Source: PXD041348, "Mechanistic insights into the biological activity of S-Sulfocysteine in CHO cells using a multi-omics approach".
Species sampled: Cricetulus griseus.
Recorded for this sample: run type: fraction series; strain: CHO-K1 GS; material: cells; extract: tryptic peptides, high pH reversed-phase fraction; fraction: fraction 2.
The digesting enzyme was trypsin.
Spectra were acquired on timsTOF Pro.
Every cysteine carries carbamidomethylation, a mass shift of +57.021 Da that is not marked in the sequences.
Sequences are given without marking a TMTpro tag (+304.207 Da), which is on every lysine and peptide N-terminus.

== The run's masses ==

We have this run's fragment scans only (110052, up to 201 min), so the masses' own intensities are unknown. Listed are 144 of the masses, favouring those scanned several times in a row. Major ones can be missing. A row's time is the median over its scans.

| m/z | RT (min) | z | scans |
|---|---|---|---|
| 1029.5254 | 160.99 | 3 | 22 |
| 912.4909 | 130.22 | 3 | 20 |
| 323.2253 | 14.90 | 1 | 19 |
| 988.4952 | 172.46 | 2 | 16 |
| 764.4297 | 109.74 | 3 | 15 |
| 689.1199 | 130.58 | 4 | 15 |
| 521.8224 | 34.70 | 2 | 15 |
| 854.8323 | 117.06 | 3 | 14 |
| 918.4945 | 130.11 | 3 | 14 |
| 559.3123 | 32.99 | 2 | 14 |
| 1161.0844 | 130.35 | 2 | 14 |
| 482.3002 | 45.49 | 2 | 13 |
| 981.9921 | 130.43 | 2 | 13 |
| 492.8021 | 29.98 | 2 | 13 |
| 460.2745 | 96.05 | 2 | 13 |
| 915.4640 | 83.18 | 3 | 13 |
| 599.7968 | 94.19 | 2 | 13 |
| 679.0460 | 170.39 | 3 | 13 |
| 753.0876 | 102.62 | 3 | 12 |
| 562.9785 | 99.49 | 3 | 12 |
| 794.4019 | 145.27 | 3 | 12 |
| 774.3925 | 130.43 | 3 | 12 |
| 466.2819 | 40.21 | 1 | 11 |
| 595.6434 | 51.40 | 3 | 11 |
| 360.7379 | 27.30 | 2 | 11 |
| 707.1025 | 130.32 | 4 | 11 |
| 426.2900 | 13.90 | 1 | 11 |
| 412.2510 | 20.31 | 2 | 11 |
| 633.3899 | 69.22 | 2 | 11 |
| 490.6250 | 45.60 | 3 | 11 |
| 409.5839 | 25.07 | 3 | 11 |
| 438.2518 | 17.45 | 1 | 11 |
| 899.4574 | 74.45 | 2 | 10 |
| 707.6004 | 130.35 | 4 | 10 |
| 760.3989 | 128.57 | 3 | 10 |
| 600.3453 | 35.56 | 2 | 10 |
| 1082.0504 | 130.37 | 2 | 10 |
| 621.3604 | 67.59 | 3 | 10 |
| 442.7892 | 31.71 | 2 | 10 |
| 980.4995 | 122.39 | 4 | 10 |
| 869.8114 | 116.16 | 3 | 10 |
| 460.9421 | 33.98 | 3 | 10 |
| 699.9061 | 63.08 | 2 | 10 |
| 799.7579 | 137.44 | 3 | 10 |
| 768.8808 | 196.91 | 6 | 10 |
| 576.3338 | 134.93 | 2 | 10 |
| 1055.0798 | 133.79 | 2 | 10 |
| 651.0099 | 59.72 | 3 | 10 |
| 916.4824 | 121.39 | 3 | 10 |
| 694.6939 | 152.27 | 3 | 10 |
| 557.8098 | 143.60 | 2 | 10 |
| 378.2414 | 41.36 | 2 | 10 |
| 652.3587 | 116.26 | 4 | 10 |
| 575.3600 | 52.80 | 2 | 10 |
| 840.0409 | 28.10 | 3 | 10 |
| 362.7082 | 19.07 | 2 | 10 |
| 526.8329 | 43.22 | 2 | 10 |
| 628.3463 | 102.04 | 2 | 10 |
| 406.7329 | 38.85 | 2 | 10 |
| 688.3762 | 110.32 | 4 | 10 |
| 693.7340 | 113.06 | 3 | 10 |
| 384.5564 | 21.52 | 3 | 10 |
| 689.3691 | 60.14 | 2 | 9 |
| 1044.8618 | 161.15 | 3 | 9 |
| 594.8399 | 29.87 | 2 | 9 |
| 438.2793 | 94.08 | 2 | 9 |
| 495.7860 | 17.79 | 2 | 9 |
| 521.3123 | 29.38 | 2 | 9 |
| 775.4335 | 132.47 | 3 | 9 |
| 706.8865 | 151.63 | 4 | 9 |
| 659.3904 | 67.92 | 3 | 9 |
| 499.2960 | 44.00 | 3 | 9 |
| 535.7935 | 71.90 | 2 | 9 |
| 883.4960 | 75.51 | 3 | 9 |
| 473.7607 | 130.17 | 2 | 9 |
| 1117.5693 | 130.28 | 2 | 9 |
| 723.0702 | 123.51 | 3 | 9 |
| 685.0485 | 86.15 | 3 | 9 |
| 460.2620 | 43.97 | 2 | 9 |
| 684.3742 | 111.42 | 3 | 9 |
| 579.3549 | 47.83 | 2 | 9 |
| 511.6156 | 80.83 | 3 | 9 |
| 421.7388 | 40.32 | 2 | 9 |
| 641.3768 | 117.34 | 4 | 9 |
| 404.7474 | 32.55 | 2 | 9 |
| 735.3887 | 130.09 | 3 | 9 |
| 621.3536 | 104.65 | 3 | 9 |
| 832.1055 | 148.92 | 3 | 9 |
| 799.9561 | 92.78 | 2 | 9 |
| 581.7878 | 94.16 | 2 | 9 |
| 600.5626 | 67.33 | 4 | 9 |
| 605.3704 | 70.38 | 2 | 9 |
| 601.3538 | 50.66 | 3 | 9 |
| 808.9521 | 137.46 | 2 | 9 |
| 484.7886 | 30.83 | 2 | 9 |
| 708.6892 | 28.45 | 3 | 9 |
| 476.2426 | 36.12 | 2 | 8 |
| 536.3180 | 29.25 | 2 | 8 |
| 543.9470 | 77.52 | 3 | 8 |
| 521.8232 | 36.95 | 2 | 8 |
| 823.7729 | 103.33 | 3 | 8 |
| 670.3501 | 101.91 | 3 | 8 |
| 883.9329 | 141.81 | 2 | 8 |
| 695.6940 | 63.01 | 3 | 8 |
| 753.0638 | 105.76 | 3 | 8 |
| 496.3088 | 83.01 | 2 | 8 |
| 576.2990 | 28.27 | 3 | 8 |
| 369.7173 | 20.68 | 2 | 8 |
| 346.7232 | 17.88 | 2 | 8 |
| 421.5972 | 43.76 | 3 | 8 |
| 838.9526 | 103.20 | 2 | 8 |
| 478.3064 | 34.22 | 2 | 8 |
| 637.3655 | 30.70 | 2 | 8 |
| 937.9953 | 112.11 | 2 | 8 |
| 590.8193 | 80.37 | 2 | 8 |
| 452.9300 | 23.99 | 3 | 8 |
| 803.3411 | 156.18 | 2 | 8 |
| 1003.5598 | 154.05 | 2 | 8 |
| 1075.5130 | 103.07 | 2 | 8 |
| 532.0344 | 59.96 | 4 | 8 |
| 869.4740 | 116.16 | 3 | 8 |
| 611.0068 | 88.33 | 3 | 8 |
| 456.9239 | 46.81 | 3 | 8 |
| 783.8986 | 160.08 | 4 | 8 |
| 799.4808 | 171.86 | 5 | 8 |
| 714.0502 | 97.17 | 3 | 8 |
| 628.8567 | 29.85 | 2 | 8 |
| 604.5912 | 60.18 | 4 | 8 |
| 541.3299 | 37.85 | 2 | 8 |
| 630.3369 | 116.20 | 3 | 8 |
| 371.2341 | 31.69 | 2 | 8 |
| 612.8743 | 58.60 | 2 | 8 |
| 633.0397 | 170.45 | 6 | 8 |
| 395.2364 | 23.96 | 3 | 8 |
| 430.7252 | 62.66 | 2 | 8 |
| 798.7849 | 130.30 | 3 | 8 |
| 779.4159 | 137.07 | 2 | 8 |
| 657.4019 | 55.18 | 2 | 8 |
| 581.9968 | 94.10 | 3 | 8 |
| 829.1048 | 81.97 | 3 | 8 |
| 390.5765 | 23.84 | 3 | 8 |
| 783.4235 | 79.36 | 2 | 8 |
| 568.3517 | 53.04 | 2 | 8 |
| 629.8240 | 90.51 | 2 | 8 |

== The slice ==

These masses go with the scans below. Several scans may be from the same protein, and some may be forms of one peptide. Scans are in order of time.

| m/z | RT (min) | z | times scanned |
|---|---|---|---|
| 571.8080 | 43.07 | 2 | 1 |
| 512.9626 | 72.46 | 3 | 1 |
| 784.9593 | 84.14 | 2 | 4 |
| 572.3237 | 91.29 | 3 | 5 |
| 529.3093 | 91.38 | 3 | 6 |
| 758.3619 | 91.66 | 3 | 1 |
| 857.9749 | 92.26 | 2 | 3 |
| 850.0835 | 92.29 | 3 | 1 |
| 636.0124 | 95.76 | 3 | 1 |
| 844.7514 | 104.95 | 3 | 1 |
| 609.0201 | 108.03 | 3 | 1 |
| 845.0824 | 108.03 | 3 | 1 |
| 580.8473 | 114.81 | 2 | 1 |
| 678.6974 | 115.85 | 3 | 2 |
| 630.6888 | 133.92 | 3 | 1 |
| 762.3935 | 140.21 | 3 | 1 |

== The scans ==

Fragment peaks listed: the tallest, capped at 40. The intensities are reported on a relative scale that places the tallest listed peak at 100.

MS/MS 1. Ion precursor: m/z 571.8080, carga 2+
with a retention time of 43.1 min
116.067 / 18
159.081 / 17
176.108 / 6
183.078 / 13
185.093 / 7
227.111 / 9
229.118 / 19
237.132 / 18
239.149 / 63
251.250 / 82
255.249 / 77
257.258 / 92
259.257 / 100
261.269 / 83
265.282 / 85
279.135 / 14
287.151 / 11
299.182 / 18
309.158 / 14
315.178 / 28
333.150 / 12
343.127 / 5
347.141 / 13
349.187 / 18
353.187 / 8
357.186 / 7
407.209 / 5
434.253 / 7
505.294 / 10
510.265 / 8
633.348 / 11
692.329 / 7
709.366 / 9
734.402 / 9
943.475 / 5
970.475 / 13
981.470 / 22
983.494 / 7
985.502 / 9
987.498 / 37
Plausible peptides: {"EAQTFSR": "90%"}
Source protein: Tyrosine-protein kinase BAZ1B (Baz1b, A0A8C2QBZ6)
Identified fragments: b3 633.348, b2 505.294, y6 709.366, b4 734.402, y4 510.265, y6-NH3 692.329, b1 434.253

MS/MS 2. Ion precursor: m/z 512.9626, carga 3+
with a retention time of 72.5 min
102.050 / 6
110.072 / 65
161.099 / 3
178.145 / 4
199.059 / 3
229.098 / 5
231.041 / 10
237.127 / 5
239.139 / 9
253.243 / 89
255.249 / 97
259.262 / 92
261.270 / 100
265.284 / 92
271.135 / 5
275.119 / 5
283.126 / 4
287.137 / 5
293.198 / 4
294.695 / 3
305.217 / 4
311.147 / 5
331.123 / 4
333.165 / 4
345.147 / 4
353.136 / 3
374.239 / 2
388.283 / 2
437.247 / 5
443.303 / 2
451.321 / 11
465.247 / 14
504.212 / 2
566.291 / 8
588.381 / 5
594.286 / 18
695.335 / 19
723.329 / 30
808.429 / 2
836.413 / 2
Plausible peptides: {"CEEILHK": "99%"}
Source protein: Tyrosine-protein kinase BAZ1B (Baz1b, A0A8C2QBZ6)
Identified fragments: Imm-H 110.072, b3 723.329, a3 695.335, b2 594.286, b1 465.247, y1 451.321, a2 566.291, a1 437.247, y2 588.381, tag ion 305.217, y2(2+) 294.695, b4 836.413

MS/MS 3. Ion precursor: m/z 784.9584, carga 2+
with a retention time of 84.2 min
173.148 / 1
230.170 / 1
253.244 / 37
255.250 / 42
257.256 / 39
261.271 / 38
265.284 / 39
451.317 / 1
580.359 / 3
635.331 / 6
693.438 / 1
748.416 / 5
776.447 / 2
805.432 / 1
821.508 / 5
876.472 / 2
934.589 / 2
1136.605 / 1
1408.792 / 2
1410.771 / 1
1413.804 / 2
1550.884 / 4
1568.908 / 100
Plausible peptides: {"SNEIGAIEK": "90%"}
Source protein: Growth hormone-inducible transmembrane protein (Ghitm, G3HLR4)
Identified fragments: p 1568.908, b3 635.331, y5 821.508, b4 748.416, y2 580.359, p-NH3(2+) 776.447, b6 876.472, y6 934.589, y3 693.438, y1 451.317, b5 805.432

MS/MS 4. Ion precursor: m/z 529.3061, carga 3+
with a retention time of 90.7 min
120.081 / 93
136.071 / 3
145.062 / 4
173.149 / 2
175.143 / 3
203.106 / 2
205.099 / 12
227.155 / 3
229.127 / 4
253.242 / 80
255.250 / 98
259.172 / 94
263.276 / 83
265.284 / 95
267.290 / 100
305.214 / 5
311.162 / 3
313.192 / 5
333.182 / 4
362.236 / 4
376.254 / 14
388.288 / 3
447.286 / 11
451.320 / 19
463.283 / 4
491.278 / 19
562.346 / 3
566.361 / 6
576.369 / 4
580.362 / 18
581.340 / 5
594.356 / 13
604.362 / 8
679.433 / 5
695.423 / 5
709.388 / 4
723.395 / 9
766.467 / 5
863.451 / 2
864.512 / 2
Plausible peptides: {"AAFEPSVEK": "99%"}
Source protein: Growth hormone-inducible transmembrane protein (Ghitm, G3HLR4)
Identified fragments: Imm-F 120.081, y1 451.320, y2 580.362, b1 376.254, b3 594.356, b2 447.286, b4 723.395, a3 566.361, tag ion 305.214, y4 766.467, y3 679.433, y2-H2O 562.346

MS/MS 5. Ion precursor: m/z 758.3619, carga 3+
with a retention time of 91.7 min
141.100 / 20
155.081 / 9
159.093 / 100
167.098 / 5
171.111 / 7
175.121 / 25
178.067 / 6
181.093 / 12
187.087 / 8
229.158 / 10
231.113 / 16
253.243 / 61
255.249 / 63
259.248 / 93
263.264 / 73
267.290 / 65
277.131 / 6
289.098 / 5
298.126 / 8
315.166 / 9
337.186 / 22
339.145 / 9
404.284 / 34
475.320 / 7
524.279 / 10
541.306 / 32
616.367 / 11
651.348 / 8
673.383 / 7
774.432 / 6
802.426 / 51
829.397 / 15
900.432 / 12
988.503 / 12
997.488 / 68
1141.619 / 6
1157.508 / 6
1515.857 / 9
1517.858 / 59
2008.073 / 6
Plausible peptides: {"VPDGEWQCPACQPPTAR": "99%"}
Source protein: Tyrosine-protein kinase BAZ1B (Baz1b, A0A8C2QBZ6)
Identified fragments: Imm-W 159.093, y9 997.488, b5 802.426, b1 404.284, y5 541.306, y1 175.121, y7 829.397, y8 900.432, b6 988.503, b3 616.367, y5-NH3 524.279, y6-H2O 651.348, b4 673.383, y10 1157.508, a5 774.432

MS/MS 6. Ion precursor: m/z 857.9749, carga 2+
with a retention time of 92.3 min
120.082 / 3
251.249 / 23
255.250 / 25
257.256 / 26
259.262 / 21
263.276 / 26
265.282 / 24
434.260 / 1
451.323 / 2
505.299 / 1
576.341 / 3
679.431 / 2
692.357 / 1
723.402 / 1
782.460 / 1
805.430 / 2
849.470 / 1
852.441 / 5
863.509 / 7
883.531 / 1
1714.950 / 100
Relative to scan 4, the neutral mass is about 129.04 Da heavier. The peaks in common include scan 4's y1 and y3. Shifted by that mass: that scan's b1 to 505.299 (b2 here), b3 to 723.402 (b4 here), b4 to 852.441 (b5 here).
Plausible peptides: {"EAAFEPSVEK": "90%"}
Source protein: Growth hormone-inducible transmembrane protein (Ghitm, G3HLR4)
Identified fragments: p 1714.950, y5 863.509, b5 852.441, Imm-F 120.082, b3 576.341, y1 451.323, y3 679.431, b1 434.260, b2 505.299, b4 723.402, p-NH3(2+) 849.470

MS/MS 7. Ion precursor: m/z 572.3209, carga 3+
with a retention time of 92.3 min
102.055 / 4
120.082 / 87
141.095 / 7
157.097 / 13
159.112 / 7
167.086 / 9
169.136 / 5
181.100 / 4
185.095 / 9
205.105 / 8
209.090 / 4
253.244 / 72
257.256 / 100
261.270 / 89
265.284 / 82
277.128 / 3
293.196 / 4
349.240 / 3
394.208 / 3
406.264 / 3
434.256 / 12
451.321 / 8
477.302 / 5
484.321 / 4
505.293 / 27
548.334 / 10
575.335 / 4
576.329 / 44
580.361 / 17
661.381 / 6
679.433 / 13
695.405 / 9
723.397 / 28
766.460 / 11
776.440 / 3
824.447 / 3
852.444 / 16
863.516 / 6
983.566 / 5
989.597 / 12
Same neutral mass as scan 6, in a different charge state and at about the same time. Recurring here: that scan's b1, b2, b3, b4, b5, y1, y3 and y5.
Plausible peptides: {"EAAFEPSVEK": "99%"}
Source protein: Growth hormone-inducible transmembrane protein (Ghitm, G3HLR4)
Identified fragments: Imm-F 120.082, b3 576.329, b4 723.397, b2 505.293, y2 580.361, b5 852.444, y3 679.433, b1 434.256, y4 766.460, a3 548.334, a4 695.405, y1 451.321, y5 863.516, a2 477.302, Imm-E 102.055, a5 824.447, a1 406.264

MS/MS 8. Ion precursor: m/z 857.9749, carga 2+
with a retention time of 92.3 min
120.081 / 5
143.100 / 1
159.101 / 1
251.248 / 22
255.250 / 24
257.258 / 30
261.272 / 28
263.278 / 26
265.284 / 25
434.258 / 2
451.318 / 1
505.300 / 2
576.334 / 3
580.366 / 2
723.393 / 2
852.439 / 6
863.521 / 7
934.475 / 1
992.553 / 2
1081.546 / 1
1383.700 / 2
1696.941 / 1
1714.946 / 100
The same precursor as scan 6 and at about the same time. The peaks in common include scan 6's b1, b2, b3, b4, b5, y1 and y5.
Plausible peptides: {"EAAFEPSVEK": "90%"}
Source protein: Growth hormone-inducible transmembrane protein (Ghitm, G3HLR4)
Identified fragments: p 1714.946, y5 863.521, b5 852.439, Imm-F 120.081, b3 576.334, b4 723.393, y2 580.366, b2 505.300, y6 992.553, b1 434.258, y1 451.318

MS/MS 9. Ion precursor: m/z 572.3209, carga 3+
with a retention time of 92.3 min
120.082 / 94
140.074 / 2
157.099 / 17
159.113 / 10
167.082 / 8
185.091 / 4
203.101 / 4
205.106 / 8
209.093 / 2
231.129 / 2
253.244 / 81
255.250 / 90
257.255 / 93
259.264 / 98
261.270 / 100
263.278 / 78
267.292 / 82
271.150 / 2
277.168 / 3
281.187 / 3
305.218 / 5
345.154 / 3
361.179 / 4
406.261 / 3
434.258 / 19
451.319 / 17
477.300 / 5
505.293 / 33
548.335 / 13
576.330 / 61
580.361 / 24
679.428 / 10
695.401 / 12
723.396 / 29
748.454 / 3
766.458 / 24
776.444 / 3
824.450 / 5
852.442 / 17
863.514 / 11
The same precursor as scan 7 and at about the same time. The peaks in common include that scan's b3, b4, b5, y1, y2, y3, y4 and y5.
Plausible peptides: {"EAAFEPSVEK": "99%"}
Source protein: Growth hormone-inducible transmembrane protein (Ghitm, G3HLR4)
Identified fragments: Imm-F 120.082, b3 576.330, b2 505.293, b4 723.396, y2 580.361, y4 766.458, b1 434.258, y1 451.319, b5 852.442, a3 548.335, a4 695.401, y5 863.514, y3 679.428, a5 824.450, a2 477.300, y4-H2O 748.454, a1 406.261

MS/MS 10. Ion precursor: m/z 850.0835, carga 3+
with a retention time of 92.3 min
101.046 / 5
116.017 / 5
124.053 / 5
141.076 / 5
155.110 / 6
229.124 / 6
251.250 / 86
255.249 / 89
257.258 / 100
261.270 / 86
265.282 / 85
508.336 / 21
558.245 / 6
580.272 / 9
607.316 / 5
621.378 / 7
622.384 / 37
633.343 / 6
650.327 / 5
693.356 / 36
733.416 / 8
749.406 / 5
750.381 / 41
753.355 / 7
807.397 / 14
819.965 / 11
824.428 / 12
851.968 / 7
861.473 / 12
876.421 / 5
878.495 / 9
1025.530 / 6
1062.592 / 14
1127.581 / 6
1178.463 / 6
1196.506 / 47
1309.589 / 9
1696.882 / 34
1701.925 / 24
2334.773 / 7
Plausible peptides: {"DCIGGCNDLITM[Oxidation]QQNGK": "99%"}
Source protein: Glutaredoxin-1 (Glrx, G3H756)
Identified fragments: b8 1196.506, b4 750.381, y3 622.384, b3 693.356, y2 508.336, b5 807.397, y7-CH4SO 1062.592, y5-NH3 861.473, b2 580.272, b9 1309.589, y5 878.495, y4-NH3 733.416, y6 1025.530

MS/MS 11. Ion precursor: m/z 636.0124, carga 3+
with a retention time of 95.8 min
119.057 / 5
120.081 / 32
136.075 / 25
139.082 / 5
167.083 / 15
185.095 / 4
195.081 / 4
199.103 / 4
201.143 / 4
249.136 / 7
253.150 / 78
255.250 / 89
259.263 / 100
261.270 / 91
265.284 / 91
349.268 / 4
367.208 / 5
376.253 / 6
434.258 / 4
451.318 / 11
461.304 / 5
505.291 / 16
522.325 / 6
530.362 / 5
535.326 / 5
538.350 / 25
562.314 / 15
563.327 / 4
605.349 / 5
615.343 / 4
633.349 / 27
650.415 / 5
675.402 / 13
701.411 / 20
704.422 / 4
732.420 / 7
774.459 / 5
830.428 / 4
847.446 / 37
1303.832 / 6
Plausible peptides: {"AEQVDPNFYSK": "99%"}
Source protein: Regulator of microtubule dynamics protein 1 (Rmdn1, A0A9J7FL53)
Identified fragments: b5 847.446, Imm-F 120.081, b3 633.349, Imm-Y 136.075, y2 538.350, y3 701.411, b2 505.291, y1 451.318, b4 732.420, b1 376.253, a3 605.349, a4 704.422, b5-NH3 830.428, b3-H2O 615.343

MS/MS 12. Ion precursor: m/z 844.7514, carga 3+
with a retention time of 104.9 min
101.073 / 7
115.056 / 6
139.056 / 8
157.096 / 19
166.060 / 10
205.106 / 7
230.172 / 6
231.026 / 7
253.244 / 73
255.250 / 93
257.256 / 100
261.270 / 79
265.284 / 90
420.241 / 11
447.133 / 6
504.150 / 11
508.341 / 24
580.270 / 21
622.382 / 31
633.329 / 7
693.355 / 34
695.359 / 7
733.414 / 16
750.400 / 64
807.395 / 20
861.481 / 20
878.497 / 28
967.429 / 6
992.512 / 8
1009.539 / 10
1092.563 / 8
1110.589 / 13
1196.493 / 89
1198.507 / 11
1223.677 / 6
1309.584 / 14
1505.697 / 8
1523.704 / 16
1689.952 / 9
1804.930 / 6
Relative to scan 10, this peptide measures about 16.00 Da lighter. Recurring here: scan 10's b2, b3, b5, b8, b9, y2, y3 and y5. Moved by the same mass: scan 10's y6 to 1009.539.
Plausible peptides: {"DCIGGCNDLITMQQNGK": "99%"}
Source protein: Glutaredoxin-1 (Glrx, G3H756)
Identified fragments: b8 1196.493, b3 693.355, y3 622.382, y5 878.497, y2 508.341, b2 580.270, y5-NH3 861.481, b5 807.395, b11 1523.704, y4-NH3 733.414, b9 1309.584, y7 1110.589, b1 420.241, y6 1009.539, y6-NH3 992.512, b11-H2O 1505.697, b6 967.429, y8 1223.677

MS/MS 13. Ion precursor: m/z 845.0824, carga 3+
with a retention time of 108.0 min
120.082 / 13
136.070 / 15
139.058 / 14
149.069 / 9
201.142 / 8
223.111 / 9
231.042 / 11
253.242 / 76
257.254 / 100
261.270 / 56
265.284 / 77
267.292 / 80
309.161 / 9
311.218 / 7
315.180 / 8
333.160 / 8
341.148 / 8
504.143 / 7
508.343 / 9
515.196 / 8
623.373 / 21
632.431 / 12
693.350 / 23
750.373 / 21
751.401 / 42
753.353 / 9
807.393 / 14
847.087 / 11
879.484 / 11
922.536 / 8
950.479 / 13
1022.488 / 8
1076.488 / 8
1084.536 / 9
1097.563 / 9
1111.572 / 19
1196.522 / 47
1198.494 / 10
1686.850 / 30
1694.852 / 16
Compared with scan 12, this peptide measures about 0.99 Da heavier. The peaks in common include that scan's b3, b5 and y2. Shifted by that mass: scan 12's y3 to 623.373, y5 to 879.484, y7 to 1111.572.
Plausible peptides: {"DCIGGCNDLITMQQN[Deamidated]GK": "99%"}
Source protein: Glutaredoxin-1 (Glrx, G3H756)
Identified fragments: b8 1196.522, b3 693.350, b4 750.373, y3 623.373, y7 1111.572, b5 807.393, y5 879.484, y2 508.343

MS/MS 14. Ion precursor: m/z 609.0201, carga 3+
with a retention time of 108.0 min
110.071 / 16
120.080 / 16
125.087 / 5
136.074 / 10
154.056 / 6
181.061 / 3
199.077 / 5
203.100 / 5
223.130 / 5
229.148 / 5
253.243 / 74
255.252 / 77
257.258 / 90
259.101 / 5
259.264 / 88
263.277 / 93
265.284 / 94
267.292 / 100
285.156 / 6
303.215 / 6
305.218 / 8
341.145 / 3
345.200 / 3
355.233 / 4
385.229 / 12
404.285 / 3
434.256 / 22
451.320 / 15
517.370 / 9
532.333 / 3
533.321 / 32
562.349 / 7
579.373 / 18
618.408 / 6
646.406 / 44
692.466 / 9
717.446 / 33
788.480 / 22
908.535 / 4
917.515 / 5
Plausible peptides: {"EVLAAESELQK": "99%"}
Source protein: Protein DPCD (Dpcd, G3I578)
Identified fragments: b3 646.406, b4 717.446, b2 533.321, b5 788.480, b1 434.256, y2 579.373, y1 451.320, y3 692.466, y2-NH3 562.349, a3 618.408, b6 917.515, y5 908.535, internal VLAA 355.233

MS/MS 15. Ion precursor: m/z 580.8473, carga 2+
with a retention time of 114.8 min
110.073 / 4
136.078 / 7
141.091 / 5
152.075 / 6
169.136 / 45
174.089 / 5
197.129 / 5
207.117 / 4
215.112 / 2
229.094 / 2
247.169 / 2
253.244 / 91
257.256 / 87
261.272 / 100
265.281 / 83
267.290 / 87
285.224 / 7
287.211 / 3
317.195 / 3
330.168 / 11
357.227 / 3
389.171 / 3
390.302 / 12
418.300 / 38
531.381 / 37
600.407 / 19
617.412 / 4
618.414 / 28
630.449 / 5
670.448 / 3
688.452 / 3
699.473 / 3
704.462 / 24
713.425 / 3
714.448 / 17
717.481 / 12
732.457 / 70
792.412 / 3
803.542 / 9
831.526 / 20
Plausible peptides: {"IISNVPVD": "98%"}
Source protein: Tyrosine-protein kinase BAZ1B (Baz1b, A0A8C2QBZ6)
Identified fragments: b4 732.457, b1 418.300, b2 531.381, b3 618.414, a4 704.462, b5 831.526, b3-H2O 600.407, b4-H2O 714.448, a1 390.302, y3 330.168

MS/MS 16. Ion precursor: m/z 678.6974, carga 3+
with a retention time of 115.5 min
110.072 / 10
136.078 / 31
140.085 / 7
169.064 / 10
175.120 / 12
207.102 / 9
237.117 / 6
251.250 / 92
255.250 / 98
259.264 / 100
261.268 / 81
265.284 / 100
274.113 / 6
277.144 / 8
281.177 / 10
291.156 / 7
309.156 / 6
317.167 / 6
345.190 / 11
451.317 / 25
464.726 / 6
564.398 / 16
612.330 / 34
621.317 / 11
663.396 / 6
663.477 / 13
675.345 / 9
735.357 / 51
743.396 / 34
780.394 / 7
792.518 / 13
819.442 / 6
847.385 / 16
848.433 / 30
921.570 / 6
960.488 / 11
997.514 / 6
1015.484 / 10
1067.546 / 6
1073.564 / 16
Plausible peptides: {"DNSNIILLGDSQGDLR": "99%"}
Source protein: 5'-nucleotidase (Nt5c3a, A0A8C2M119)
Identified fragments: b4 735.357, b5 848.433, y8 847.385, y10 1073.564, y1 175.120, y9 960.488, b3 621.317, y6 675.345

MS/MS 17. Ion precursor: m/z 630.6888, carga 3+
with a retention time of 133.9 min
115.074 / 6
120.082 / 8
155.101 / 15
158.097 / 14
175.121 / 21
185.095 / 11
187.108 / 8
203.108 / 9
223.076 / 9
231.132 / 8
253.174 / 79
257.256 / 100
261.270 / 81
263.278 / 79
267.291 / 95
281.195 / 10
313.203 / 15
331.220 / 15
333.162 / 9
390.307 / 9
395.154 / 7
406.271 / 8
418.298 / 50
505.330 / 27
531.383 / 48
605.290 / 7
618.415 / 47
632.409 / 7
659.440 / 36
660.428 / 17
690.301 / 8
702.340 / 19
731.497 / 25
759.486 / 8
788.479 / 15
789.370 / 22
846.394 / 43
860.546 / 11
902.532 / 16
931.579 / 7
Plausible peptides: {"TVLLEALGSPSEDVR": "99%"}
Source protein: Cullin-associated NEDD8-dissociated protein 2 isoform X2 (Cand2, A0A9J7K0A8)
Identified fragments: b3 618.415, y8 846.394, b2 505.330, b4 731.497, y7 789.370, y1 175.121, y6 702.340, b5 860.546, b6 931.579, y5 605.290

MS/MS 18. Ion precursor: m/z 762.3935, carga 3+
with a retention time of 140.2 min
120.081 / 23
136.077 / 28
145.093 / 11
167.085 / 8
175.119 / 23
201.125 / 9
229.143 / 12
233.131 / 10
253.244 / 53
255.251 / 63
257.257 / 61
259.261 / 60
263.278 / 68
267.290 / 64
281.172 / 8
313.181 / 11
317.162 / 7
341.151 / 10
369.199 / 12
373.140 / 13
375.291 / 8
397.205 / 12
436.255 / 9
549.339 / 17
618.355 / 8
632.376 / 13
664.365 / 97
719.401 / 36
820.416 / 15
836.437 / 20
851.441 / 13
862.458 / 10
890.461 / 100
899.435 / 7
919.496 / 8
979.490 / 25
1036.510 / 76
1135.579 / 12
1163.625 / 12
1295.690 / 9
Plausible peptides: {"MLDPEPYVGEMSTATLAR": "90%"}
Source protein: Cullin-associated NEDD8-dissociated protein 2 isoform X2 (Cand2, A0A9J7K0A8)
Identified fragments: b5 890.461, b3 664.365, y10 1036.510, y7 719.401, Imm-Y 136.077, y9 979.490, y1 175.119, b2 549.339, y6 632.376, y11 1135.579, b1 436.255

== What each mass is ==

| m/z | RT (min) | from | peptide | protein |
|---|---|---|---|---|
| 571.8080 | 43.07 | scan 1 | EAQTFSR | Baz1b |
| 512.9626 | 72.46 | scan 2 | CEEILHK | Baz1b |
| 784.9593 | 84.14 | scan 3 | SNEIGAIEK | Ghitm |
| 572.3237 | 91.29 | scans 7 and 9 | EAAFEPSVEK | Ghitm |
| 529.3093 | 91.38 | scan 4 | AAFEPSVEK | Ghitm |
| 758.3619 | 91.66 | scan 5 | VPDGEWQCPACQPPTAR | Baz1b |
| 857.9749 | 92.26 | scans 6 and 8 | EAAFEPSVEK | Ghitm |
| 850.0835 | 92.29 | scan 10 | DCIGGCNDLITM[Oxidation]QQNGK | Glrx |
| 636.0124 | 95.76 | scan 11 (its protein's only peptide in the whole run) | AEQVDPNFYSK | Rmdn1 (rests on one peptide) |
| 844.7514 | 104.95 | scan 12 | DCIGGCNDLITMQQNGK | Glrx |
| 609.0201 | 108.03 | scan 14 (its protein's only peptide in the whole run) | EVLAAESELQK | Dpcd (rests on one peptide) |
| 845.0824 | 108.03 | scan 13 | DCIGGCNDLITMQQN[Deamidated]GK | Glrx |
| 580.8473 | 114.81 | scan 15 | IISNVPVD | Baz1b |
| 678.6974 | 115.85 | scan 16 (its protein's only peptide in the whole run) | DNSNIILLGDSQGDLR | Nt5c3a (rests on one peptide) |
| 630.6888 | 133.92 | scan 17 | TVLLEALGSPSEDVR | Cand2 |
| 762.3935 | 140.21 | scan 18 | MLDPEPYVGEMSTATLAR | Cand2 |

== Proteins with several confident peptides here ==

- Scans 1, 2, 5 and 15: 4 peptides of Tyrosine-protein kinase BAZ1B (Baz1b, A0A8C2QBZ6). These scans cover residues 232-239, 1156-1162, 1219-1235 and 1345-1351 of its 1480 residues.
- Scans 3, 4, 6, 7, 8 and 9: 3 peptides of Growth hormone-inducible transmembrane protein (Ghitm, G3HLR4). These scans cover residues 64-73 and 104-112 of its 345 residues.
- Scans 17 and 18: 2 peptides of Cullin-associated NEDD8-dissociated protein 2 isoform X2 (Cand2, A0A9J7K0A8). These scans cover residues 560-577 and 864-878 of its 1236 residues.